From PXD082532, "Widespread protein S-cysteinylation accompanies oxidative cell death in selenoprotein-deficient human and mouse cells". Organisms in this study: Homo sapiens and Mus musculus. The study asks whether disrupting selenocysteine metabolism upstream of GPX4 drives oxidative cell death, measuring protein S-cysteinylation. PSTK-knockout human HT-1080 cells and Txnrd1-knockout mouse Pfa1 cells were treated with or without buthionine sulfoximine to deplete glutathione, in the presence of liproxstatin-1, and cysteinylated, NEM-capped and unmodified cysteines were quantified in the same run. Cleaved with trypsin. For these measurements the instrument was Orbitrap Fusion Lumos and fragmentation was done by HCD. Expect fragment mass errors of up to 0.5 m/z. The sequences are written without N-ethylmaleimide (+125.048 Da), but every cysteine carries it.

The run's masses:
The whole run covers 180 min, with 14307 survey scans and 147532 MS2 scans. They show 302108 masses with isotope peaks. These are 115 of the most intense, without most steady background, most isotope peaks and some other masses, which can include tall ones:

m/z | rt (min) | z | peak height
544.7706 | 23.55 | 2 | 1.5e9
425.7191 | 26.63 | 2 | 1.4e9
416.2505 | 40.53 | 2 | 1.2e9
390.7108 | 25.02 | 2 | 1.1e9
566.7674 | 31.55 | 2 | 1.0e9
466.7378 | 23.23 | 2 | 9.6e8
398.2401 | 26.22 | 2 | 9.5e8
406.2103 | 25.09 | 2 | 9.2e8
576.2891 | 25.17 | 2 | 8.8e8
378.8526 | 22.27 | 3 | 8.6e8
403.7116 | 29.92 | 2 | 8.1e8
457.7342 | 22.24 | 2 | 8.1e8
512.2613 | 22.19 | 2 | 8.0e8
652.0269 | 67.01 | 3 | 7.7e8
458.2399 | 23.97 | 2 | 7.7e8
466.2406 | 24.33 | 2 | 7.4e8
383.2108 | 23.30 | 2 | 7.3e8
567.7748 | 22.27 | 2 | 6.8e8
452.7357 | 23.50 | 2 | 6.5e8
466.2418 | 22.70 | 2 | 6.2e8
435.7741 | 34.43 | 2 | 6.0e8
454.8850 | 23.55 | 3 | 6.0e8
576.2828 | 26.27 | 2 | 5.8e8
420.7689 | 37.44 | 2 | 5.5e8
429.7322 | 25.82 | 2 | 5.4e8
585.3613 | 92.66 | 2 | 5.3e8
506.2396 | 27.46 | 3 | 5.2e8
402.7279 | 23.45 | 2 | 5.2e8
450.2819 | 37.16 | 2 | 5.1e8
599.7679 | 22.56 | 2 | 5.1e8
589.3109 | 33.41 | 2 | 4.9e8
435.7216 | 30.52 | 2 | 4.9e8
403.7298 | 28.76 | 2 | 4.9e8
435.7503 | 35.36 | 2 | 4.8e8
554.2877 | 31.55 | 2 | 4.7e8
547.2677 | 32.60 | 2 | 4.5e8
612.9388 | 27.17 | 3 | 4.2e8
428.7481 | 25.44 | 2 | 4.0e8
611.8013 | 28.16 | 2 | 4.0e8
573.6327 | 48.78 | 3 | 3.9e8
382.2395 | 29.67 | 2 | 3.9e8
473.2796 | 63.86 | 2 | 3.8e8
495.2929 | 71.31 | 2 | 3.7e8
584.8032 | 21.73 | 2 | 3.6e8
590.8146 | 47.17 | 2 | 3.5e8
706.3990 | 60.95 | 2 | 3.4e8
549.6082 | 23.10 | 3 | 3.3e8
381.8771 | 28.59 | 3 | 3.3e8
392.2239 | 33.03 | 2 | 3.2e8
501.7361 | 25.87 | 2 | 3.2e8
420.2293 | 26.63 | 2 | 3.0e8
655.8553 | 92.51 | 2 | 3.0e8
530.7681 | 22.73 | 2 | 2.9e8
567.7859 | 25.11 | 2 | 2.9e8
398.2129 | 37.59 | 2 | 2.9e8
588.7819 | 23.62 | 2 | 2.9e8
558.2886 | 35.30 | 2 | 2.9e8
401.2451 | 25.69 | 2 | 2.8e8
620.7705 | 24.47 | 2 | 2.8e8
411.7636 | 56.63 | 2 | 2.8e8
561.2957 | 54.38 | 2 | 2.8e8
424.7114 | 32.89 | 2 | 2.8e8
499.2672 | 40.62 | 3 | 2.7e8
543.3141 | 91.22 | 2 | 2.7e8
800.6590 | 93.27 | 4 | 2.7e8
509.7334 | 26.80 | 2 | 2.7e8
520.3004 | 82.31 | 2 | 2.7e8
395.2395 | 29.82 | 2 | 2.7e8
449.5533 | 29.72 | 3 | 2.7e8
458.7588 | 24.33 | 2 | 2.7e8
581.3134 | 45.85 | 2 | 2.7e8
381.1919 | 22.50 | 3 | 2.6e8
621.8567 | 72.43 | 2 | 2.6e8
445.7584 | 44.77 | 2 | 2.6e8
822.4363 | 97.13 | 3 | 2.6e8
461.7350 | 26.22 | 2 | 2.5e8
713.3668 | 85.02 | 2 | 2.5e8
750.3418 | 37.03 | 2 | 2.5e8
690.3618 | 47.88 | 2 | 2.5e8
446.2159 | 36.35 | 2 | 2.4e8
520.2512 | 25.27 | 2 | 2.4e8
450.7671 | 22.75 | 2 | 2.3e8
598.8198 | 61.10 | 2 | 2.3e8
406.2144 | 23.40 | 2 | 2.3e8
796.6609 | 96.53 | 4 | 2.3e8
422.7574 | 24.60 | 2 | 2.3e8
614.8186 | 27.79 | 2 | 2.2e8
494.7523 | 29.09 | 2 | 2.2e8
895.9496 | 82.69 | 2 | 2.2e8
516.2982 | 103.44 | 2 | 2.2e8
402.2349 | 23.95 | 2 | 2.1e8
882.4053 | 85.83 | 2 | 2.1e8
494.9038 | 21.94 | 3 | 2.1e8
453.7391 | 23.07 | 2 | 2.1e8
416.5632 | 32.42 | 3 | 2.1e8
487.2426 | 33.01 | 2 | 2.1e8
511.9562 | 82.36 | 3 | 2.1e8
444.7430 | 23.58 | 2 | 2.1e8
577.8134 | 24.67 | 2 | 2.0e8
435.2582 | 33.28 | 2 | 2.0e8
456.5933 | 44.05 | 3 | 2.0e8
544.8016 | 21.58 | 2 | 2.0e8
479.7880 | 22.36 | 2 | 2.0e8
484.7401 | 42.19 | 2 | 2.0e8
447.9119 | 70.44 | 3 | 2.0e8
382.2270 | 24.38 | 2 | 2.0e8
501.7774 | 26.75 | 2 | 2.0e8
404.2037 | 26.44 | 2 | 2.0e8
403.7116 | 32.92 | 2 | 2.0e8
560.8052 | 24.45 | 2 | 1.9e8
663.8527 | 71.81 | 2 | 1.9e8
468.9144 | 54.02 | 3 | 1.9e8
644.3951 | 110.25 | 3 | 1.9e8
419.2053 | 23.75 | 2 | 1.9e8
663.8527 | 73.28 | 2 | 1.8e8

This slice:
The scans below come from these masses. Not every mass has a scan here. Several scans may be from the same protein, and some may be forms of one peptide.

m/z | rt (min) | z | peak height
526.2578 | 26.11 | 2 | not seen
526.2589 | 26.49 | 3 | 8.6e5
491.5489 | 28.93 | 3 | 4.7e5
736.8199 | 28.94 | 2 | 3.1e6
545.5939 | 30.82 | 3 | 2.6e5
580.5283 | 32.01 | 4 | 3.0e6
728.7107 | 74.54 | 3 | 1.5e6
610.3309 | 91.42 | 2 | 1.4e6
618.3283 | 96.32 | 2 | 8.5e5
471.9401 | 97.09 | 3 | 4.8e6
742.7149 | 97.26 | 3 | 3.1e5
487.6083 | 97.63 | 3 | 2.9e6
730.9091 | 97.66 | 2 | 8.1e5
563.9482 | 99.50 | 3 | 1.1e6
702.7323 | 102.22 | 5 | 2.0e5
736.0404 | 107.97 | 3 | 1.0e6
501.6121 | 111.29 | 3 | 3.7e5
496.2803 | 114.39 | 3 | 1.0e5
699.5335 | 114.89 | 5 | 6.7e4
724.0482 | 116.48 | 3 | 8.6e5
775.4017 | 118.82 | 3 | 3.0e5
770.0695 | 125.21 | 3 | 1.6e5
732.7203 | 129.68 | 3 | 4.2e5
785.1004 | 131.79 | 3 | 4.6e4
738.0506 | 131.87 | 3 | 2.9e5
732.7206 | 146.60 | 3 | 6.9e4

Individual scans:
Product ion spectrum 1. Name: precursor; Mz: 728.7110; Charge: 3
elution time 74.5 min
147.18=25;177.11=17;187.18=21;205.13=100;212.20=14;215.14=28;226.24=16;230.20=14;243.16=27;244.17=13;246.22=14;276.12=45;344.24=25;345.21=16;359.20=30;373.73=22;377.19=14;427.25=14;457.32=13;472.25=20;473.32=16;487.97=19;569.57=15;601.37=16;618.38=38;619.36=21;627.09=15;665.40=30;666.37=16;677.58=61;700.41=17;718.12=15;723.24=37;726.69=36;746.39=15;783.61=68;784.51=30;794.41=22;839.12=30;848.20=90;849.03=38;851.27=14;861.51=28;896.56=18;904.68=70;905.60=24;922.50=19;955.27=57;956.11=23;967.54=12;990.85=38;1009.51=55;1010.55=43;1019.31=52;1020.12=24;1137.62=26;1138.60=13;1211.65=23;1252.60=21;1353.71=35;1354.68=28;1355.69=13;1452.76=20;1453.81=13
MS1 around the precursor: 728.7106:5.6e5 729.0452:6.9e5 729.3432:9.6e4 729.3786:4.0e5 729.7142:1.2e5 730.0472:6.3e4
Assigned peaks:
- 147.18: y1 +K
- 246.22: y2 +V
- 665.40: y6
- 794.41: y7 +E
- 922.50: y8 +Q
- 1009.51: y9 +S
- 1137.62: y10 +K
- 569.57: y10²⁺
- 1252.60: y11 +D
- 627.09: y11²⁺
- 1353.71: y12 +T
- 677.58: y12²⁺
- 1452.76: y13 +V
- 726.69: y13²⁺
- 783.61: y14²⁺ +I
- 848.20: y15²⁺ +E
- 904.68: y16²⁺ +L
- 955.27: y17²⁺ +T
- 990.85: y18²⁺ +A
- 1019.31: y19²⁺ +G
- 205.13: b2 +FG
- 276.12: b3 +A
- 377.19: b4 +T
- 896.56: b17²⁺
- 718.12: y13-H2O²⁺
- 839.12: y15-H2O²⁺
- 187.18: b2-H2O
- 359.20: b4-H2O
- 472.25: b5-H2O
- 601.37: b6-H2O
- 177.11: a2
- 666.37: y6 isotope
- 1010.55: y9 isotope
- 1138.60: y10 isotope
- 1354.68: y12 isotope
- 1453.81: y13 isotope
Best candidate: FGATLEIVTDKSQEGSQFVK (confidence 0.99)

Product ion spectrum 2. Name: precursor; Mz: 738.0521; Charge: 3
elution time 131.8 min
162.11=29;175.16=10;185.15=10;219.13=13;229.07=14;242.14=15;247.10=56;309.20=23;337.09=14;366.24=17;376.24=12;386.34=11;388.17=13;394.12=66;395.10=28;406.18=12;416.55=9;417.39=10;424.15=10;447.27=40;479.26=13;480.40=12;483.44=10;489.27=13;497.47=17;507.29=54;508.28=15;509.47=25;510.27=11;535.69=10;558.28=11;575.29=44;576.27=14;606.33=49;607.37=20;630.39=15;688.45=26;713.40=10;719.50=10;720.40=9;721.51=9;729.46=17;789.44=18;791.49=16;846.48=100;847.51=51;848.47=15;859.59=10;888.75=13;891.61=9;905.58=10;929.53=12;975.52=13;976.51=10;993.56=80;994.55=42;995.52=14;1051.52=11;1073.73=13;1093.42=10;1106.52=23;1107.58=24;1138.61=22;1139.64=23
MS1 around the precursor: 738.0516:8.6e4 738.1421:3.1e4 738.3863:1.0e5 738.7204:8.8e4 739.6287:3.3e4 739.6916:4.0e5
Assigned peaks:
- 175.16: y1 +R
- 447.27: y4 +GNT
- 575.29: y5 +Q
- 688.45: y6 +L
- 789.44: y7 +T
- 846.48: y8 +G
- 993.56: y9 +F
- 497.47: y9²⁺
- 247.10: b2 +[Acetyl]-FG
- 394.12: b3 +F
- 507.29: b4 +I
- 606.33: b5 +V
- 719.50: b6 +I
- 891.61: b8 +DG
- 558.28: y5-NH3
- 975.52: y9-H2O
- 229.07: b2-H2O
- 489.27: b4-H2O
- 509.47: b10-H2O²⁺
- 162.11: a1
- 219.13: a2
- 366.24: a3
- 479.26: a4
- 1106.52: b11 or y10
- 508.28: b4 isotope
- 576.27: y5 isotope
- 607.37: b5 isotope
- 847.51: y8 isotope
- 994.55: y9 isotope
Best candidate: [Acetyl]-FGFIVIDGSGALFGTLQGNTR (confidence 0.85)

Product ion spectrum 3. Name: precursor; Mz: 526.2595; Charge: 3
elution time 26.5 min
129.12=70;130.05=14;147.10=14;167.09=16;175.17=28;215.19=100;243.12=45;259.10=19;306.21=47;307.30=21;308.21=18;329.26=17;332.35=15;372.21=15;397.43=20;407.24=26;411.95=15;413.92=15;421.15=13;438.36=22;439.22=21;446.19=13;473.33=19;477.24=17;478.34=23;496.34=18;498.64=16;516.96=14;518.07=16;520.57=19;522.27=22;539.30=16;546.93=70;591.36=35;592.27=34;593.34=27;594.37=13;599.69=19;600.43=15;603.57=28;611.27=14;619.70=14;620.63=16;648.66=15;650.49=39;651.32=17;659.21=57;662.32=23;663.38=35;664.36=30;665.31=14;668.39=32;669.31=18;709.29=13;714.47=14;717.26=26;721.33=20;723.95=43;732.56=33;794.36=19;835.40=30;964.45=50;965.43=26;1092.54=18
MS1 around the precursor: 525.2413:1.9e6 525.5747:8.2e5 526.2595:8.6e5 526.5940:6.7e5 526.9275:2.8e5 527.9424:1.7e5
Assigned peaks:
- 175.17: y1 +R
- 306.21: y2 +M
- 407.24: y3 +T
- 522.27: y4 +D
- 650.49: y5 +Q
- 721.33: y6 +A
- 835.40: y7 +N
- 964.45: y8 +E
- 1092.54: y9 +K
- 546.93: y9²⁺
- 603.57: y10²⁺ +I
- 732.56: y12²⁺ +EE
- 243.12: b2 +LE
- 372.21: b3 +E
- 215.19: a2
- 520.57: precursor-H2O³⁺
- 651.32: y5 isotope
- 965.43: y8 isotope
Best candidate: LEEIKENAQDTMR (confidence 0.99)

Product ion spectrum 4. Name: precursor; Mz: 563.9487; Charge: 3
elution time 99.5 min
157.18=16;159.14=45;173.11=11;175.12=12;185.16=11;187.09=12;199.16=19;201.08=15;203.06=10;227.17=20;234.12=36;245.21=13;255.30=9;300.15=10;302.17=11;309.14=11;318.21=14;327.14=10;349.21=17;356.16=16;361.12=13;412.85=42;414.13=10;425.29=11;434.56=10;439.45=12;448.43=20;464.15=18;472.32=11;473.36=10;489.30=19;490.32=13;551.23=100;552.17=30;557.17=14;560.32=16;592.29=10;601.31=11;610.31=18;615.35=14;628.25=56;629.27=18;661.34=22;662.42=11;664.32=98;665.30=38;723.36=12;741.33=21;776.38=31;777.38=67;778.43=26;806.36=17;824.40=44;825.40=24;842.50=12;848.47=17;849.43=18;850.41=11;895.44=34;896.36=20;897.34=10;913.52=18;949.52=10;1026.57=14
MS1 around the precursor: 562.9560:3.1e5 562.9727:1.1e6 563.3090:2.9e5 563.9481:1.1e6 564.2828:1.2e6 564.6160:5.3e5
Assigned peaks:
- 234.12: y2 +SK
- 349.21: y3 +D
- 175.12: y3²⁺
- 464.15: y4 +D
- 551.23: y5 +S
- 664.32: y6 +L
- 777.38: y7 +L
- 848.47: y8 +A
- 949.52: y9 +T
- 327.14: b2 +[Acetyl]-FH
- 557.17: b4 +TE
- 628.25: b5 +A
- 741.33: b6 +L
- 1026.57: b9 +TAL
- 309.14: b2-H2O
- 723.36: b6-H2O
- 824.40: b7-H2O
- 412.85: b7-H2O²⁺
- 895.44: b8-H2O
- 552.17: y5 isotope
- 629.27: b5 isotope
- 665.30: y6 isotope
- 778.43: y7 isotope
- 825.40: b7-H2O isotope
- 896.36: b8-H2O isotope
Best candidate: [Acetyl]-FHTEALTALLSDDSK (confidence 0.85)

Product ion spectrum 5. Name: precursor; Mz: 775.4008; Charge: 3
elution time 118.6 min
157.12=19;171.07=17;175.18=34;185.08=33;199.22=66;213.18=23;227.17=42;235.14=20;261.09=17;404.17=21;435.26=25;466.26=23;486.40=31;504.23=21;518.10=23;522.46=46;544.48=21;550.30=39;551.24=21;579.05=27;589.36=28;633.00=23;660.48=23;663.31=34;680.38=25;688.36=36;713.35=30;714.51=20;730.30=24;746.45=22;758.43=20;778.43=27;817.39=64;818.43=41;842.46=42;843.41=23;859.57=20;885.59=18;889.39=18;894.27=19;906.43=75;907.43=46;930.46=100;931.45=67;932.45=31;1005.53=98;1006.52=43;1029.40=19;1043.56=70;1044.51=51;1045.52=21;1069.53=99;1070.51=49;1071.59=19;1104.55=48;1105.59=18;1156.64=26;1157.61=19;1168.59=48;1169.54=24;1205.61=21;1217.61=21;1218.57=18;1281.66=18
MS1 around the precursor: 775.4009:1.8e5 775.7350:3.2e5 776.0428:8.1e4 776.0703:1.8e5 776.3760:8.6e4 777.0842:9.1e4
Assigned peaks:
- 175.18: y1 +R
- 435.26: y3 +IM[Oxidation]
- 550.30: y4 +D
- 663.31: y5 +L
- 906.43: y7 +EN
- 1069.53: y8 +Y
- 1168.59: y9 +V
- 1281.66: y10 +I
- 185.08: b2 +AL
- 518.10: b5 +EM[Oxidation]G
- 589.36: b6 +A
- 688.36: b7 +V
- 817.39: b8 +E
- 930.46: b9 +I
- 1043.56: b10 +L
- 522.46: b10²⁺
- 1156.64: b11 +I
- 579.05: b11²⁺
- 889.39: y7-NH3
- 859.57: y14-H2O²⁺
- 157.12: a2 or y1-H2O
- 818.43: b8 isotope
- 907.43: y7 isotope
- 931.45: b9 isotope
- 1044.51: b10 isotope
- 1157.61: b11 isotope
- 1169.54: y9 isotope
Best candidate: ALEM[Oxidation]GAVEILIVYENLDIM[Oxidation]R (confidence 0.99)

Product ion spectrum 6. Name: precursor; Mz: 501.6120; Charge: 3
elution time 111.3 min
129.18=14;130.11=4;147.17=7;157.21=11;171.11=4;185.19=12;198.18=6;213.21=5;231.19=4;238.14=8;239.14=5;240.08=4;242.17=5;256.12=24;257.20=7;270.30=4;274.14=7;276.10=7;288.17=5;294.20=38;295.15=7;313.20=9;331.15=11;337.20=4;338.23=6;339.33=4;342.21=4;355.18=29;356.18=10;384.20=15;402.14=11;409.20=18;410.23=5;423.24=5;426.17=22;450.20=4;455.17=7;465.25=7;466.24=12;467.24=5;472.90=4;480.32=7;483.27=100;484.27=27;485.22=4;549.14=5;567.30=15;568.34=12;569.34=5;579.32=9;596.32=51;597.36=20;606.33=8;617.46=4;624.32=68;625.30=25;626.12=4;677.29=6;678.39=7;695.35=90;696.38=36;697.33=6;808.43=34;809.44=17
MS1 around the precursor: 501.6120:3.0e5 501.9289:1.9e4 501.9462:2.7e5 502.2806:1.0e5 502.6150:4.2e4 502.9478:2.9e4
Assigned peaks:
- 147.17: y1 +K
- 294.20: y2 +F
- 409.20: y3 +D
- 480.32: y4 +A
- 567.30: y5 +S
- 624.32: y6 +G
- 808.43: y8 +LA
- 256.12: b2 +[Acetyl]-VN
- 355.18: b3 +V
- 426.17: b4 +A
- 483.27: b5 +G
- 596.32: b6 +L
- 606.33: y6-H2O
- 238.14: b2-H2O
- 337.20: b3-H2O
- 465.25: b5-H2O
- 466.24: b5-NH3
- 579.32: b6-NH3
- 695.35: y7 or b7
- 356.18: b3 isotope
- 410.23: y3 isotope
- 467.24: b5-NH3 isotope
- 484.27: b5 isotope
- 597.36: b6 isotope
- 625.30: y6 isotope
- 809.44: y8 isotope
Best candidate: [Acetyl]-VNVAGLVLAGSADFK (confidence 0.85)

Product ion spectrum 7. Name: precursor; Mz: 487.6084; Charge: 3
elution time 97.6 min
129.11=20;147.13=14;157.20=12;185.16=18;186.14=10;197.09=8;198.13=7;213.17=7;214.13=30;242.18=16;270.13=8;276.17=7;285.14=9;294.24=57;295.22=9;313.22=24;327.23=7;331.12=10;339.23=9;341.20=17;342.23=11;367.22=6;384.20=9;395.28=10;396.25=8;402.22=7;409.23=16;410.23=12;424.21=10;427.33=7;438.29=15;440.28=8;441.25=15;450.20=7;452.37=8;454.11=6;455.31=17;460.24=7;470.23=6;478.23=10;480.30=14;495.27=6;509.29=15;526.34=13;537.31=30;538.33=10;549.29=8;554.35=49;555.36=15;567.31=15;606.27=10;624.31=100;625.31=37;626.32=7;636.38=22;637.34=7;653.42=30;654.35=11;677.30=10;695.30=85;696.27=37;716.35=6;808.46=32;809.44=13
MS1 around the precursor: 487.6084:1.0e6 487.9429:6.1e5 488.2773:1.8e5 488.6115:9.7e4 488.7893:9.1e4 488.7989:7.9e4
Compared with scan 6, the neutral mass is about 42.01 Da lighter. Shared peaks include scan 6's y1, y2, y3, y4, y5, y6 and y8. Shifted by that mass: that scan's b2 to 214.13, b3 to 313.22, b4 to 384.20, b5 to 441.25, b6 to 554.35.
Assigned peaks:
- 147.13: y1 +K
- 294.24: y2 +F
- 409.23: y3 +D
- 480.30: y4 +A
- 567.31: y5 +S
- 624.31: y6 +G
- 695.30: y7 +A
- 808.46: y8 +L
- 214.13: b2 +VN
- 313.22: b3 +V
- 384.20: b4 +A
- 441.25: b5 +G
- 554.35: b6 +L
- 653.42: b7 +V
- 327.23: b7²⁺
- 129.11: y1-H2O
- 276.17: y2-H2O
- 549.29: y5-H2O
- 606.27: y6-H2O
- 197.09: b2-NH3
- 367.22: b4-NH3
- 424.21: b5-NH3
- 537.31: b6-NH3
- 285.14: a3
- 526.34: a6
- 538.33: b6-NH3 isotope
- 555.36: b6 isotope
- 625.31: y6 isotope
- 654.35: b7 isotope
- 696.27: y7 isotope
- 809.44: y8 isotope
Best candidate: VNVAGLVLAGSADFK (confidence 0.99)

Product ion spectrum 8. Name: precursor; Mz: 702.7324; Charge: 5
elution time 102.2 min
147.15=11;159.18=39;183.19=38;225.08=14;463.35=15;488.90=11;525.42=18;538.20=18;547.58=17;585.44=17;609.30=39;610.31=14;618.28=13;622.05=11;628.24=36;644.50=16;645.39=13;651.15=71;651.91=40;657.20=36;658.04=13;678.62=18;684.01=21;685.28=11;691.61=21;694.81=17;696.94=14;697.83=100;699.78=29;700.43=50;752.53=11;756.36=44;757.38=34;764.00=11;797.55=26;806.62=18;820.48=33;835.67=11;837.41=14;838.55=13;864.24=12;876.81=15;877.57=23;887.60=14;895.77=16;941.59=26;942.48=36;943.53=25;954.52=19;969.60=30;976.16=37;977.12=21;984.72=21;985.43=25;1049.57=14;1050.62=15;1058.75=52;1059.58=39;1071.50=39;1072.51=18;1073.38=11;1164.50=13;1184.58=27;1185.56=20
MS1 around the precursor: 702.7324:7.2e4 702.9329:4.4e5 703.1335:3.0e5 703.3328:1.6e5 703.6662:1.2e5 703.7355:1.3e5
Assigned peaks:
- 147.15: y1 +K
- 538.20: y4 +NNY
- 609.30: y5 +A
- 756.36: y6 +F
- 942.48: y7 +W
- 1071.50: y8 +E
- 1184.58: y9 +L
- 697.83: y11²⁺ +PL
- 225.08: b2 +SH
- 764.00: b13²⁺
- 820.48: b14²⁺ +L
- 547.58: b14³⁺
- 876.81: b15²⁺ +I
- 941.59: b16²⁺ +E
- 628.24: b16³⁺
- 657.20: b17³⁺ +S
- 1058.75: b18²⁺ +M[Oxidation]
- 976.16: b17-H2O²⁺
- 1049.57: b18-H2O²⁺
- 985.43: b9-H2O or b17²⁺
- 159.18: W immonium
- 610.31: y5 isotope
- 943.53: y7 isotope
- 1072.51: y8 isotope
- 1185.56: y9 isotope
Best candidate: SHFTDKETGQEHELIESM[Oxidation]PLLEWFANNYK (confidence 0.99)

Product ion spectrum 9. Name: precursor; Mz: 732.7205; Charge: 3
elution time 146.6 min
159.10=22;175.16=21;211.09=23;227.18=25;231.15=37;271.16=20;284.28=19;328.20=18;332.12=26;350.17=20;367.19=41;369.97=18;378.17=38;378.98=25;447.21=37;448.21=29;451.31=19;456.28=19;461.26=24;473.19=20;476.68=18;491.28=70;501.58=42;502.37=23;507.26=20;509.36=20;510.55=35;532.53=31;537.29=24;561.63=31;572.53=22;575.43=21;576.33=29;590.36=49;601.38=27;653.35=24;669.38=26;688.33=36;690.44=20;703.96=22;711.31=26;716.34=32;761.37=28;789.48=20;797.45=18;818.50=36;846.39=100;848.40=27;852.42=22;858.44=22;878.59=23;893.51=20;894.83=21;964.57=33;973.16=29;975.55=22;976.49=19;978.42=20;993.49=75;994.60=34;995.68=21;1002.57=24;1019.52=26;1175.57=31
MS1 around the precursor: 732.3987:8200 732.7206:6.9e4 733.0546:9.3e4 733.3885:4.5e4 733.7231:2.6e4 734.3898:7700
Against scan 2, this peptide measures about 15.99 Da lighter. Shared peaks include that scan's y1, y4, y5, y6, y7, y8 and y9. Shifted by that mass: scan 2's b2 to 231.15, b3 to 378.17, b4 to 491.28, b5 to 590.36.
Assigned peaks:
- 175.16: y1 +R
- 447.21: y4 +GNT
- 575.43: y5 +Q
- 688.33: y6 +L
- 789.48: y7 +T
- 846.39: y8 +G
- 993.49: y9 +F
- 231.15: b2 +[Delta:H(2)C(2)]-FG
- 378.17: b3 +F
- 491.28: b4 +I
- 590.36: b5 +V
- 818.50: b7 +ID
- 1019.52: b10 +GSG
- 510.55: b10²⁺
- 1002.57: b20-H2O²⁺
- 350.17: a3
- 994.60: y9 isotope
Best candidate: [Delta:H(2)C(2)]-FGFIVIDGSGALFGTLQGNTR (confidence 0.85)

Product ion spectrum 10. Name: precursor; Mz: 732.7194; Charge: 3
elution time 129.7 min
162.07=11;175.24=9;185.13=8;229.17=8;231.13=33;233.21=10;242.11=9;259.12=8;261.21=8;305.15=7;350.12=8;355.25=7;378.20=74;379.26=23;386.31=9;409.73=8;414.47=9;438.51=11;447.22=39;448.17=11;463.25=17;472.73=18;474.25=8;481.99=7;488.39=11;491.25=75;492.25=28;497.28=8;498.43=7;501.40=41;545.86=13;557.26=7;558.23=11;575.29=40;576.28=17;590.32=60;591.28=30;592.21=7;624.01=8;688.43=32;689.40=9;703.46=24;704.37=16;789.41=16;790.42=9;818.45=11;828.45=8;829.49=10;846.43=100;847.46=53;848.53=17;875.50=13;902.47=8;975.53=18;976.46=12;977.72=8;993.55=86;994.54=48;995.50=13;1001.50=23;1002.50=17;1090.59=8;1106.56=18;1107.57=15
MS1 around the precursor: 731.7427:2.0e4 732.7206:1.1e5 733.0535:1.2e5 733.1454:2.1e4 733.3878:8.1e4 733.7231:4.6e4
The same precursor as scan 9, but 17 min earlier. Recurring here: that scan's b7, y1, y4, y5, y6, y7, y8 and y9.
Assigned peaks:
- 175.24: y1 +R
- 447.22: y4 +GNT
- 575.29: y5 +Q
- 688.43: y6 +L
- 789.41: y7 +T
- 846.43: y8 +G
- 993.55: y9 +F
- 497.28: y9²⁺
- 1106.56: y10 +L
- 231.13: b2 +[Delta:H(2)C(2)]-FG
- 378.20: b3 +F
- 491.25: b4 +I
- 590.32: b5 +V
- 703.46: b6 +I
- 818.45: b7 +D
- 409.73: b7²⁺
- 875.50: b8 +G
- 1090.59: b11 +SGA
- 545.86: b11²⁺
- 259.12: y2-NH3
- 557.26: y5-H2O
- 558.23: y5-NH3
- 828.45: y8-H2O
- 829.49: y8-NH3
- 975.53: y9-H2O
- 474.25: b4-NH3
- 1001.50: b10-H2O
- 501.40: b10-H2O²⁺
- 350.12: a3
- 463.25: a4
- 379.26: b3 isotope
- 448.17: y4 isotope
- 492.25: b4 isotope
- 576.28: y5 isotope
- 591.28: b5 isotope
- 689.40: y6 isotope
- 790.42: y7 isotope
- 847.46: y8 isotope
- 994.54: y9 isotope
- 1002.50: b10-H2O isotope
- 1107.57: y10 isotope
Best candidate: [Delta:H(2)C(2)]-FGFIVIDGSGALFGTLQGNTR (confidence 0.80)

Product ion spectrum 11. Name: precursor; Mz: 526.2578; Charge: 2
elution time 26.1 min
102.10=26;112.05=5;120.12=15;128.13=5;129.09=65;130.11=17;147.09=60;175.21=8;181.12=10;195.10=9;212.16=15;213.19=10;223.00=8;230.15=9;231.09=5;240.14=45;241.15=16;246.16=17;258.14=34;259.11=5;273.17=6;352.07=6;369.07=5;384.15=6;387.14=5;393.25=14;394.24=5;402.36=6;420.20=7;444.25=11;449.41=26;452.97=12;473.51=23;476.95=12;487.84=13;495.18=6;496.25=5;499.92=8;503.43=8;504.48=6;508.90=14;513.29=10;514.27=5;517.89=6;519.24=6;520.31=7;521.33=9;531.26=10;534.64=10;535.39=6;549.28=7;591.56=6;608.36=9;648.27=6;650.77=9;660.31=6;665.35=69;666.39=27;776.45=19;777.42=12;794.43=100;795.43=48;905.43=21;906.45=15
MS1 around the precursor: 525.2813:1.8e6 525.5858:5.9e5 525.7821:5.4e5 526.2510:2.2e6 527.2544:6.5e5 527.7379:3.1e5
Compared with scan 1, this peptide measures about 1132.61 Da lighter. The peaks in common include that scan's y1, y2, y6 and y7.
Assigned peaks:
- 147.09: y1 +K
- 246.16: y2 +V
- 393.25: y3 +F
- 521.33: y4 +Q
- 608.36: y5 +S
- 665.35: y6 +G
- 794.43: y7 +E
- 258.14: b2 +[Acetyl]-SQ
- 387.14: b3 +E
- 444.25: b4 +G
- 531.26: b5 +S
- 905.43: b8 +QFV
- 129.09: y1-H2O
- 648.27: y6-NH3
- 776.45: y7-H2O
- 240.14: b2-H2O
- 369.07: b3-H2O
- 513.29: b5-H2O
- 102.10: a1
- 230.15: a2
- 120.12: F immonium
- 394.24: y3 isotope
- 666.39: y6 isotope
- 795.43: y7 isotope
- 906.45: b8 isotope
Best candidate: [Acetyl]-SQEGSQFVK (confidence 0.85)

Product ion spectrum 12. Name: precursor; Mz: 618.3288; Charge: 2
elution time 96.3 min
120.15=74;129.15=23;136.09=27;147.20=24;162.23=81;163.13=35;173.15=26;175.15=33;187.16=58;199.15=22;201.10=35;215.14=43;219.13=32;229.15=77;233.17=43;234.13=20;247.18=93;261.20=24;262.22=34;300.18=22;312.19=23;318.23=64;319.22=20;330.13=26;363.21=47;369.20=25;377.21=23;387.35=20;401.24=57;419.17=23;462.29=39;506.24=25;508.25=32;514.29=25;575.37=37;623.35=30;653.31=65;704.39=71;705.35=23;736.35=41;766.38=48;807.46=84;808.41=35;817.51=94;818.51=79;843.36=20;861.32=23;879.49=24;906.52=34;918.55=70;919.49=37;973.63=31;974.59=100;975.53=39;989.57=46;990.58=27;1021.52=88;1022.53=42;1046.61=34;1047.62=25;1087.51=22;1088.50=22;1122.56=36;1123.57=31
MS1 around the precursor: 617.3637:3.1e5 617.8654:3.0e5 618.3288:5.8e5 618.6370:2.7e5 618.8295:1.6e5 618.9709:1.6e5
Assigned peaks:
- 147.20: y1 +K
- 262.22: y2 +D
- 363.21: y3 +T
- 462.29: y4 +V
- 575.37: y5 +I
- 704.39: y6 +E
- 817.51: y7 +L
- 918.55: y8 +T
- 989.57: y9 +A
- 1046.61: y10 +G
- 247.18: b2 +[Acetyl]-FG
- 318.23: b3 +A
- 419.17: b4 +T
- 974.59: b9
- 129.15: y1-H2O
- 229.15: b2-H2O
- 300.18: b3-H2O
- 401.24: b4-H2O
- 514.29: b5-H2O
- 162.23: a1
- 219.13: a2
- 120.15: F immonium
- 705.35: y6 isotope
- 919.49: y8 isotope
- 975.53: b9 isotope
- 990.58: y9 isotope
- 1047.62: y10 isotope
Best candidate: [Acetyl]-FGATLEIVTDK (confidence 0.80)

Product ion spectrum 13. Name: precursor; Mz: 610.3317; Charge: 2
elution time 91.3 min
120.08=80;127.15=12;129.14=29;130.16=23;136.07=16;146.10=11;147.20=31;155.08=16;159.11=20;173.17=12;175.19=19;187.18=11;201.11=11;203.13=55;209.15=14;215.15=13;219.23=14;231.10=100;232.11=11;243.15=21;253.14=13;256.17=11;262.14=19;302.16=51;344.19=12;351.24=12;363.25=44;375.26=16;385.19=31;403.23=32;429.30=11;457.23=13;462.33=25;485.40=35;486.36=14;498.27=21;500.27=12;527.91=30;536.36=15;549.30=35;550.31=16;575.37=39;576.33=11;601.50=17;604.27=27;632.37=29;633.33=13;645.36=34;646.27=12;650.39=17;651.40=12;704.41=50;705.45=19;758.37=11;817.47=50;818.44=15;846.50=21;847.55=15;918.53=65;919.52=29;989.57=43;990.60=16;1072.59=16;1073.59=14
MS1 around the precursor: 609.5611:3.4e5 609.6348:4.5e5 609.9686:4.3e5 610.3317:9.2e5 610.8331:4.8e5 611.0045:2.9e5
Assigned peaks: none made
Best candidate: unidentified

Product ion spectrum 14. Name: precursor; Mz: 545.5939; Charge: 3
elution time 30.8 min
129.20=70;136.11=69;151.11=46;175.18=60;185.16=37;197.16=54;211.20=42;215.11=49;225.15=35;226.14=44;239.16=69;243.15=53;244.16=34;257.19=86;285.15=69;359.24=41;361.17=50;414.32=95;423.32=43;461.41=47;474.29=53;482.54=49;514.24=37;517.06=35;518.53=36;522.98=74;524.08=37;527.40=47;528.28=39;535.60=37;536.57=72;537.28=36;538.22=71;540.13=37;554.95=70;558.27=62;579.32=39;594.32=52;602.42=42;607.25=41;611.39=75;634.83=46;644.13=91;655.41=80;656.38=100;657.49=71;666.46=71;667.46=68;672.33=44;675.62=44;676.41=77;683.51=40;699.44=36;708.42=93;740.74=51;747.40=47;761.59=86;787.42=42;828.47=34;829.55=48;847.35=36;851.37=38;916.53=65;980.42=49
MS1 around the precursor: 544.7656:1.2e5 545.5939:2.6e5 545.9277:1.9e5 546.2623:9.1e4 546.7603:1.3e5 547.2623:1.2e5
Assigned peaks:
- 175.18: y1 +R
- 423.32: y3 +TM[Oxidation]
- 538.22: y4 +D
- 666.46: y5 +Q
- 851.37: y7 +NA
- 980.42: y8 +E
- 554.95: y9²⁺ +K
- 611.39: y10²⁺ +I
- 285.15: b2 +[Acetyl]-LE
- 414.32: b3 +E
- 527.40: b4 +I
- 655.41: b5 +K
- 257.19: a2
Best candidate: [Acetyl]-LEEIKENAQDTM[Oxidation]R (confidence 0.85)

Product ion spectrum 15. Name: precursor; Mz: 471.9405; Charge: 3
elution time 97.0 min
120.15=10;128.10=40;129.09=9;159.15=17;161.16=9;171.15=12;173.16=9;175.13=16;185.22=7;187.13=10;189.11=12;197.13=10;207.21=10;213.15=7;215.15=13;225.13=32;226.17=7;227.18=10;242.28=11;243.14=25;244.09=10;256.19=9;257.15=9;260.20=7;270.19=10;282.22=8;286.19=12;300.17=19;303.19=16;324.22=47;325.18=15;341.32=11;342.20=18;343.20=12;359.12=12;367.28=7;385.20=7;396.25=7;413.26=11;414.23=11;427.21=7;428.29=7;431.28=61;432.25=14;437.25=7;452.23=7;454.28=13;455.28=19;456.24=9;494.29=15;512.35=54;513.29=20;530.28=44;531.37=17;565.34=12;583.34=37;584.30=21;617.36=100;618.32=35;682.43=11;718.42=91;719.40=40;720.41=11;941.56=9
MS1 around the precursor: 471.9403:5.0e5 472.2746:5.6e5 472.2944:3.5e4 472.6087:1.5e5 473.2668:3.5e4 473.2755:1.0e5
Assigned peaks:
- 175.13: y1 +R
- 303.19: y2 +Q
- 431.28: y3 +Q
- 530.28: y4 +V
- 617.36: y5 +S
- 718.42: y6 +T
- 452.23: y8²⁺ +AI
- 243.14: b2 +[Acetyl]-LS
- 342.20: b3 +V
- 455.28: b4 +L
- 512.35: b5 +G
- 583.34: b6 +A
- 286.19: y2-NH3
- 413.26: y3-H2O
- 941.56: y9-H2O
- 225.13: b2-H2O
- 324.22: b3-H2O
- 437.25: b4-H2O
- 494.29: b5-H2O
- 565.34: b6-H2O
- 128.10: a1
- 215.15: a2
- 427.21: a4
- 432.25: y3 isotope
- 531.37: y4 isotope
- 618.32: y5 isotope
- 719.40: y6 isotope
Best candidate: [Acetyl]-LSVLGAITSVQQR (confidence 0.85)

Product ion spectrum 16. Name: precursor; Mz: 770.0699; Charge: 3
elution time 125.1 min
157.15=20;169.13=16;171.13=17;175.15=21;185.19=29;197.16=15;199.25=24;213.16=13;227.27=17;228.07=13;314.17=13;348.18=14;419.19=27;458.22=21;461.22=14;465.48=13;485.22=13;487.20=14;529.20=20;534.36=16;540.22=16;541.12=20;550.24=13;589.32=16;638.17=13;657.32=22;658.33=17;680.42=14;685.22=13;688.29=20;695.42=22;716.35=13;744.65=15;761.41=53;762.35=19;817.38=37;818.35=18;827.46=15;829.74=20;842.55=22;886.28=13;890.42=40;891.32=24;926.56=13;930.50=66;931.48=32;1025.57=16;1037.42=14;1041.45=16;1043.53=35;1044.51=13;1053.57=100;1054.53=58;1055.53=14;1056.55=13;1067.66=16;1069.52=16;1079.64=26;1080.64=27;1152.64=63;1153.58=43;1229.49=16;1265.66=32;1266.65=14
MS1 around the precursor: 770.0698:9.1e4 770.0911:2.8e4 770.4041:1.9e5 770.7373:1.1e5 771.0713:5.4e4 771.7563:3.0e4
Relative to scan 5, this peptide measures about 15.99 Da lighter. Shared peaks include scan 5's b2, b6, b7, b8, b9, b10 and y1. Moved by the same mass: scan 5's y3 to 419.19, y4 to 534.36, y7 to 890.42, y8 to 1053.57, y9 to 1152.64.
Assigned peaks:
- 175.15: y1 +R
- 419.19: y3 +IM
- 534.36: y4 +D
- 761.41: y6 +NL
- 890.42: y7 +E
- 1053.57: y8 +Y
- 1152.64: y9 +V
- 1265.66: y10 +I
- 185.19: b2 +AL
- 314.17: b3 +E
- 461.22: b4 +M[Oxidation]
- 589.32: b6 +GA
- 688.29: b7 +V
- 817.38: b8 +E
- 930.50: b9 +I
- 1043.53: b10 +L
- 1067.66: b19²⁺
- 1025.57: b10-H2O
- 157.15: a2 or y1-H2O
- 762.35: y6 isotope
- 818.35: b8 isotope
- 891.32: y7 isotope
- 931.48: b9 isotope
- 1044.51: b10 isotope
- 1054.53: y8 isotope
- 1153.58: y9 isotope
- 1266.65: y10 isotope
Best candidate: ALEM[Oxidation]GAVEILIVYENLDIMR (confidence 0.99)

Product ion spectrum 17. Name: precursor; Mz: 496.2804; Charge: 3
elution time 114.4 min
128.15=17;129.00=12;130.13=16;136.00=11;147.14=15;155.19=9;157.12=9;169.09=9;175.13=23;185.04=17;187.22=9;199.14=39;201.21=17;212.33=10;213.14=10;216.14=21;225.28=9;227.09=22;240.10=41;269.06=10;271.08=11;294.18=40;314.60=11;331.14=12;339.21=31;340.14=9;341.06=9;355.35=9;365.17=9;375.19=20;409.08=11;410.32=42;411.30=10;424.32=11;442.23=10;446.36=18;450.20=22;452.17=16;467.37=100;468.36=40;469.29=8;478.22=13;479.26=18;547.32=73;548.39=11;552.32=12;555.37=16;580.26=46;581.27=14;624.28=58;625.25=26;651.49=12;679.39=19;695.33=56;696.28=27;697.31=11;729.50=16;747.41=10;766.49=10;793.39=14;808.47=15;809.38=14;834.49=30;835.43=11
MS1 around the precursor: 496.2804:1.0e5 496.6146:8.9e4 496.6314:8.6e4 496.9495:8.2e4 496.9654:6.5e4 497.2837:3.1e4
Against scan 7, this peptide measures about 26.02 Da heavier. Recurring here: scan 7's y1, y2, y3, y6, y7 and y8. Shifted by that mass: that scan's b2 to 240.10, b3 to 339.21, b4 to 410.32, b5 to 467.37, b6 to 580.26.
Assigned peaks:
- 147.14: y1 +K
- 294.18: y2 +F
- 409.08: y3 +D
- 624.28: y6 +GSA
- 695.33: y7 +A
- 808.47: y8 +L
- 240.10: b2 +[Delta:H(2)C(2)]-VN
- 339.21: b3 +V
- 410.32: b4 +A
- 467.37: b5 +G
- 580.26: b6 +L
- 679.39: b7 +V
- 450.20: b5-NH3
- 552.32: a6
- 411.30: b4 isotope
- 468.36: b5 isotope
- 581.27: b6 isotope
- 625.25: y6 isotope
- 696.28: y7 isotope
Best candidate: [Delta:H(2)C(2)]-VNVAGLVLAGSADFK (confidence 0.90)

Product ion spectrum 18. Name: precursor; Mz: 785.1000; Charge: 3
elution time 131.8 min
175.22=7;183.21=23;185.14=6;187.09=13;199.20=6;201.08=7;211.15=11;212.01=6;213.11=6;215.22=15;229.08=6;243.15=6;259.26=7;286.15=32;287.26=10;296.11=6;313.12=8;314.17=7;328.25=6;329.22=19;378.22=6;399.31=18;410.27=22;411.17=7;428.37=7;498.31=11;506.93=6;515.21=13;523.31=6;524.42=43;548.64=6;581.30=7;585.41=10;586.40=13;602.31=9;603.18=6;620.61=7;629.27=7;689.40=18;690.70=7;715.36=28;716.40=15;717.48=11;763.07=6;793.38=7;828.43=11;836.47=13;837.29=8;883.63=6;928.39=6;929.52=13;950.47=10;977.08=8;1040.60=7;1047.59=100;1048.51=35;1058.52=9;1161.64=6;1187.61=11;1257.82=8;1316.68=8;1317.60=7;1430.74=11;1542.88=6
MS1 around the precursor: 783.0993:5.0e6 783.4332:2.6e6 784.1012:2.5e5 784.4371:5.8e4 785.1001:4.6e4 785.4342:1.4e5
Assigned peaks:
- 175.22: y1 +R
- 329.22: y3 +GP
- 428.37: y4 +V
- 515.21: y5 +S
- 586.40: y6 +A
- 715.36: y7 +E
- 828.43: y8 +L
- 929.52: y9 +T
- 1058.52: y10 +E
- 1187.61: y11 +E
- 1316.68: y12 +E
- 1542.88: y14 +LL
- 928.39: y17²⁺ +LTV
- 286.15: b3 +DVA
- 399.31: b4 +L
- 498.31: b5 +V
- 410.27: y4-H2O
- 1040.60: y10-H2O
- 585.41: y11-H2O²⁺
- 763.07: y14-H2O²⁺
- 187.09: a2
- 411.17: y4-H2O isotope
- 716.40: y7 isotope
- 1317.60: y12 isotope
Best candidate: DVALVLTVLLEEETLEASVGPR (confidence 0.99)

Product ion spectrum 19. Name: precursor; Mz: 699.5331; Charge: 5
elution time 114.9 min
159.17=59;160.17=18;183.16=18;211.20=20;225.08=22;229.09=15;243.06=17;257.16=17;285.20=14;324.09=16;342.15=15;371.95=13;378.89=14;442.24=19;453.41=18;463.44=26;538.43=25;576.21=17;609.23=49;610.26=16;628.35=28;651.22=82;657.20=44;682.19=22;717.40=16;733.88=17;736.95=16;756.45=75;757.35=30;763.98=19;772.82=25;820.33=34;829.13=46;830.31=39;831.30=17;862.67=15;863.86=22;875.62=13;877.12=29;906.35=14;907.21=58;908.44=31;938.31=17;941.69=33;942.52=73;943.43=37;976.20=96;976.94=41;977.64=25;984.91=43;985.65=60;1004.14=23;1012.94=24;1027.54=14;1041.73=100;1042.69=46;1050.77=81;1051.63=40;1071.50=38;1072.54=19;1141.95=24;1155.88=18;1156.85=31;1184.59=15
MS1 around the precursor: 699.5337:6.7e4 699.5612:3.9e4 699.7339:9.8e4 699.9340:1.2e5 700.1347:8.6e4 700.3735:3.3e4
Compared with scan 8, the neutral mass is about 16.00 Da lighter. Recurring here: scan 8's b16²⁺, b17³⁺, y4, y5, y6, y7, y8 and y9. Moved by the same mass, divided by the ion's charge: that scan's b18²⁺ to 1050.77.
Assigned peaks:
- 538.43: y4
- 609.23: y5 +A
- 756.45: y6 +F
- 378.89: y6²⁺
- 942.52: y7 +W
- 1071.50: y8 +E
- 1184.59: y9 +L
- 225.08: b2 +SH
- 820.33: b14²⁺
- 877.12: b15²⁺ +I
- 941.69: b16²⁺ +E
- 657.20: b17³⁺ +S
- 1050.77: b18²⁺ +M
- 1155.88: b20²⁺ +PL
- 862.67: y14-H2O²⁺
- 984.91: b17²⁺ or y16²⁺
- 1041.73: y26³⁺ or b18-H2O²⁺
- 159.17: W immonium
- 610.26: y5 isotope
- 757.35: y6 isotope
- 943.43: y7 isotope
- 1072.54: y8 isotope
Best candidate: SHFTDKETGQEHELIESMPLLEWFANNYK (confidence 0.99)

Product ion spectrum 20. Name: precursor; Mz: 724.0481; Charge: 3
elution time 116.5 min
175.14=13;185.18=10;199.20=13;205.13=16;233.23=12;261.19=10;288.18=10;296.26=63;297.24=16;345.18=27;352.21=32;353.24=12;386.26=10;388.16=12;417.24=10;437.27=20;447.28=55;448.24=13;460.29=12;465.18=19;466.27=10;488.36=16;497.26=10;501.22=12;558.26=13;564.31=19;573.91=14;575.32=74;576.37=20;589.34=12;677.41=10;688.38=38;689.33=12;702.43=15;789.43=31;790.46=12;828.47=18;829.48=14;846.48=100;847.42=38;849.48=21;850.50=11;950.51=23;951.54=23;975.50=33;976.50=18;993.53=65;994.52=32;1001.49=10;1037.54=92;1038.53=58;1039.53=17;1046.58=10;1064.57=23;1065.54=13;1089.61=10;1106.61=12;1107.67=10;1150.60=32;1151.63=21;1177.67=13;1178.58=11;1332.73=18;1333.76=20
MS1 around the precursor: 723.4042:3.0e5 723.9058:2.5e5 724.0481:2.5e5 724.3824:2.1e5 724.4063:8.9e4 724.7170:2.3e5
Compared with scan 9, the neutral mass is about 26.02 Da lighter. Shared peaks include scan 9's y1, y4, y5, y6, y7 and y8. Shifted by that mass: scan 9's b2 to 205.13, b3 to 352.21, b4 to 465.18, b5 to 564.31.
Assigned peaks:
- 175.14: y1 +R
- 447.28: y4 +GNT
- 575.32: y5 +Q
- 288.18: y5²⁺
- 688.38: y6 +L
- 789.43: y7 +T
- 846.48: y8 +G
- 1106.61: y10 +LF
- 205.13: b2 +FG
- 352.21: b3 +F
- 465.18: b4 +I
- 564.31: b5 +V
- 677.41: b6 +I
- 849.48: b8 +DG
- 1064.57: b11 +SGA
- 558.26: y5-NH3
- 828.47: y8-H2O
- 1089.61: y10-NH3
- 1046.58: b11-H2O
- 437.27: a4
- 497.26: b10²⁺ or y9²⁺
- 589.34: y11²⁺ or b12²⁺
- 975.50: b10-H2O or y9-H2O
- 993.53: y9 or b10
- 1177.67: y11 or b12
- 448.24: y4 isotope
- 576.37: y5 isotope
- 689.33: y6 isotope
- 790.46: y7 isotope
- 847.42: y8 isotope
- 850.50: b8 isotope
- 1065.54: b11 isotope
- 1107.67: y10 isotope
Best candidate: FGFIVIDGSGALFGTLQGNTR (confidence 0.99)

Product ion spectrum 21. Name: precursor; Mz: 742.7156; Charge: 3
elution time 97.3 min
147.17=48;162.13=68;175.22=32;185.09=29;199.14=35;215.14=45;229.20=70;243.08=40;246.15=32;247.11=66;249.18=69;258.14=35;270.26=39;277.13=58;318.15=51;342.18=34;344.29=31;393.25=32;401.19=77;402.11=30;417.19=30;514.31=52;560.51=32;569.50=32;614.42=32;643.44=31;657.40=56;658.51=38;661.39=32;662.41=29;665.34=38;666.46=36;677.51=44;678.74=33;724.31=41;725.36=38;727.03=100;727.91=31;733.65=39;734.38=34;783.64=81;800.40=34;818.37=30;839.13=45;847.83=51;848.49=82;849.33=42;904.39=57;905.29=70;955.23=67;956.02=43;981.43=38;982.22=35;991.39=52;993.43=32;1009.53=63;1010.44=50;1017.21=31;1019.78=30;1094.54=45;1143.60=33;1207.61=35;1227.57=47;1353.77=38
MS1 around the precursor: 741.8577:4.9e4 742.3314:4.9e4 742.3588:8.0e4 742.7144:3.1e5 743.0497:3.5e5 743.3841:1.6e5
Compared with scan 1, the neutral mass is about 42.01 Da heavier. Shared peaks include scan 1's y9, y10²⁺, y12, y12²⁺, y13²⁺, y14²⁺, y15²⁺ and y17²⁺. Moved by the same mass: that scan's b2 to 247.11, b3 to 318.15.
Assigned peaks:
- 147.17: y1 +K
- 246.15: y2 +V
- 393.25: y3 +F
- 665.34: y6 +GSQ
- 1009.53: y9 +SQE
- 569.50: y10²⁺ +K
- 1353.77: y12 +TD
- 677.51: y12²⁺
- 727.03: y13²⁺ +V
- 783.64: y14²⁺ +I
- 847.83: y15²⁺ +E
- 955.23: y17²⁺ +TL
- 247.11: b2 +[Acetyl]-FG
- 318.15: b3 +A
- 661.39: b6 +TLE
- 991.39: b18²⁺
- 162.13: a1
- 1010.44: y9 isotope
Best candidate: [Acetyl]-FGATLEIVTDKSQEGSQFVK (confidence 0.85)

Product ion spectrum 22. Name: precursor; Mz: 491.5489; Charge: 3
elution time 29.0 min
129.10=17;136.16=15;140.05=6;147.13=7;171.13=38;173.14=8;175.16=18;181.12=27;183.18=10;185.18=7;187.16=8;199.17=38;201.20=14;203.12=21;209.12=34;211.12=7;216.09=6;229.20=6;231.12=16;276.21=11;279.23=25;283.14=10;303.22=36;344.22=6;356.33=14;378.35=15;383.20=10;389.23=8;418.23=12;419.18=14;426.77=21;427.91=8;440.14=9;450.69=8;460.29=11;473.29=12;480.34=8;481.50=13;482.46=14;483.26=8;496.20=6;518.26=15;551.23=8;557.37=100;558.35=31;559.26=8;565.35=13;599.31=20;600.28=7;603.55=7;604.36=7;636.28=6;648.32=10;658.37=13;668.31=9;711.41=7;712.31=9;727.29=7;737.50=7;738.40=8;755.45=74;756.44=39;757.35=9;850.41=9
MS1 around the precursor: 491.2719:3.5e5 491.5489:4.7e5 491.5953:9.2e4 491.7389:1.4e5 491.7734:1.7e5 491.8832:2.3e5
Assigned peaks:
- 175.16: y1 +R
- 303.22: y2 +Q
- 418.23: y3 +D
- 283.14: y4²⁺ +F
- 712.31: y5 +M[Oxidation]
- 231.12: b2 +TE
- 344.22: b3 +L
- 203.12: a2
- 565.35: y4 or y9²⁺
Best candidate: TELSQSDM[Oxidation]FDQR (confidence 0.99)

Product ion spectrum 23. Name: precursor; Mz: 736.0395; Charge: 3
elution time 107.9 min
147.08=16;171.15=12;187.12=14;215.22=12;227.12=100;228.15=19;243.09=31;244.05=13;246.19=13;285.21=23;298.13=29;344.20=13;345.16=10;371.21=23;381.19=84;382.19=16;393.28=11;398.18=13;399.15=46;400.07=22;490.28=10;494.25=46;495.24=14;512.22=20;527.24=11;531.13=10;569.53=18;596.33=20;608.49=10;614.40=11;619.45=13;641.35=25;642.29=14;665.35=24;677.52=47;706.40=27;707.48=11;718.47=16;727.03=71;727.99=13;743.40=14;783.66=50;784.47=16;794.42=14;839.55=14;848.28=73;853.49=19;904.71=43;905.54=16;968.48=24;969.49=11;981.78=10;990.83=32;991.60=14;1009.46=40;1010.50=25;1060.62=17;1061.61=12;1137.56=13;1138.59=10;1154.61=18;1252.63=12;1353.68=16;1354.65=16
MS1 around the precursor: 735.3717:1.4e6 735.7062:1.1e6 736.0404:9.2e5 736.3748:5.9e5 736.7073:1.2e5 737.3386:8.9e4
Assigned peaks: none made
Best candidate: unknown

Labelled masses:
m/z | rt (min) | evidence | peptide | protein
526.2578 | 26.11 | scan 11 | [Acetyl]-SQEGSQFVK | ETF1
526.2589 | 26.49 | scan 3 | LEEIKENAQDTMR | TOR1AIP2
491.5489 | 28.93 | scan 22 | TELSQSDM[Oxidation]FDQR | ETF1
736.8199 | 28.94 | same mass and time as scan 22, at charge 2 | TELSQSDM[Oxidation]FDQR | ETF1
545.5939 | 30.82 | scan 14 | [Acetyl]-LEEIKENAQDTM[Oxidation]R | TOR1AIP2
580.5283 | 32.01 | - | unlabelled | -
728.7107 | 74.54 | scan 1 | FGATLEIVTDKSQEGSQFVK | ETF1
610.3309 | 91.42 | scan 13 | unlabelled | -
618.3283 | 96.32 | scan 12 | [Acetyl]-FGATLEIVTDK (uncertain) | ETF1, if the peptide is right
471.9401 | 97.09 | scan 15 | [Acetyl]-LSVLGAITSVQQR | ETF1
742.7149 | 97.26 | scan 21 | [Acetyl]-FGATLEIVTDKSQEGSQFVK | ETF1
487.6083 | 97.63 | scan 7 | VNVAGLVLAGSADFK | ETF1
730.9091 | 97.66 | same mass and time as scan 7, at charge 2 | VNVAGLVLAGSADFK | ETF1
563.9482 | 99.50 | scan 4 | [Acetyl]-FHTEALTALLSDDSK | ETF1
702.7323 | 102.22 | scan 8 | SHFTDKETGQEHELIESM[Oxidation]PLLEWFANNYK | ETF1
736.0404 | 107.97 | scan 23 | unlabelled | -
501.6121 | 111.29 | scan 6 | [Acetyl]-VNVAGLVLAGSADFK | ETF1
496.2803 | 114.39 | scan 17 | [Delta:H(2)C(2)]-VNVAGLVLAGSADFK | ETF1
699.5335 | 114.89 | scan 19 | SHFTDKETGQEHELIESMPLLEWFANNYK | ETF1
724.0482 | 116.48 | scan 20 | FGFIVIDGSGALFGTLQGNTR | ETF1
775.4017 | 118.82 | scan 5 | ALEM[Oxidation]GAVEILIVYENLDIM[Oxidation]R | ETF1
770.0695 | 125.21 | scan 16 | ALEM[Oxidation]GAVEILIVYENLDIMR | ETF1
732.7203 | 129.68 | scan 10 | [Delta:H(2)C(2)]-FGFIVIDGSGALFGTLQGNTR (uncertain) | ETF1, if the peptide is right
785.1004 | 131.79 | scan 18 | DVALVLTVLLEEETLEASVGPR | TOR1AIP2
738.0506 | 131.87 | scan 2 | [Acetyl]-FGFIVIDGSGALFGTLQGNTR | ETF1
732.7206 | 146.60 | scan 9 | [Delta:H(2)C(2)]-FGFIVIDGSGALFGTLQGNTR | ETF1

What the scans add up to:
- Scans 1, 2, 4, 5, 6, 7, 8, 9, 11, 15, 16, 17, 19, 20, 21 and 22: 9 peptides of Eukaryotic peptide chain release factor subunit 1 (ETF1, P62495, Homo sapiens). These scans cover residues 69-81, 131-166, 219-245, 311-330, 355-383 and 385-404 of its 437 residues. Scans 10 and 12 may belong here too.
- Scans 3, 14 and 18: 2 peptides of Torsin-1A-interacting protein 2 (TOR1AIP2, Q8NFQ8, Homo sapiens). These scans cover residues 196-208 and 391-412 of its 470 residues.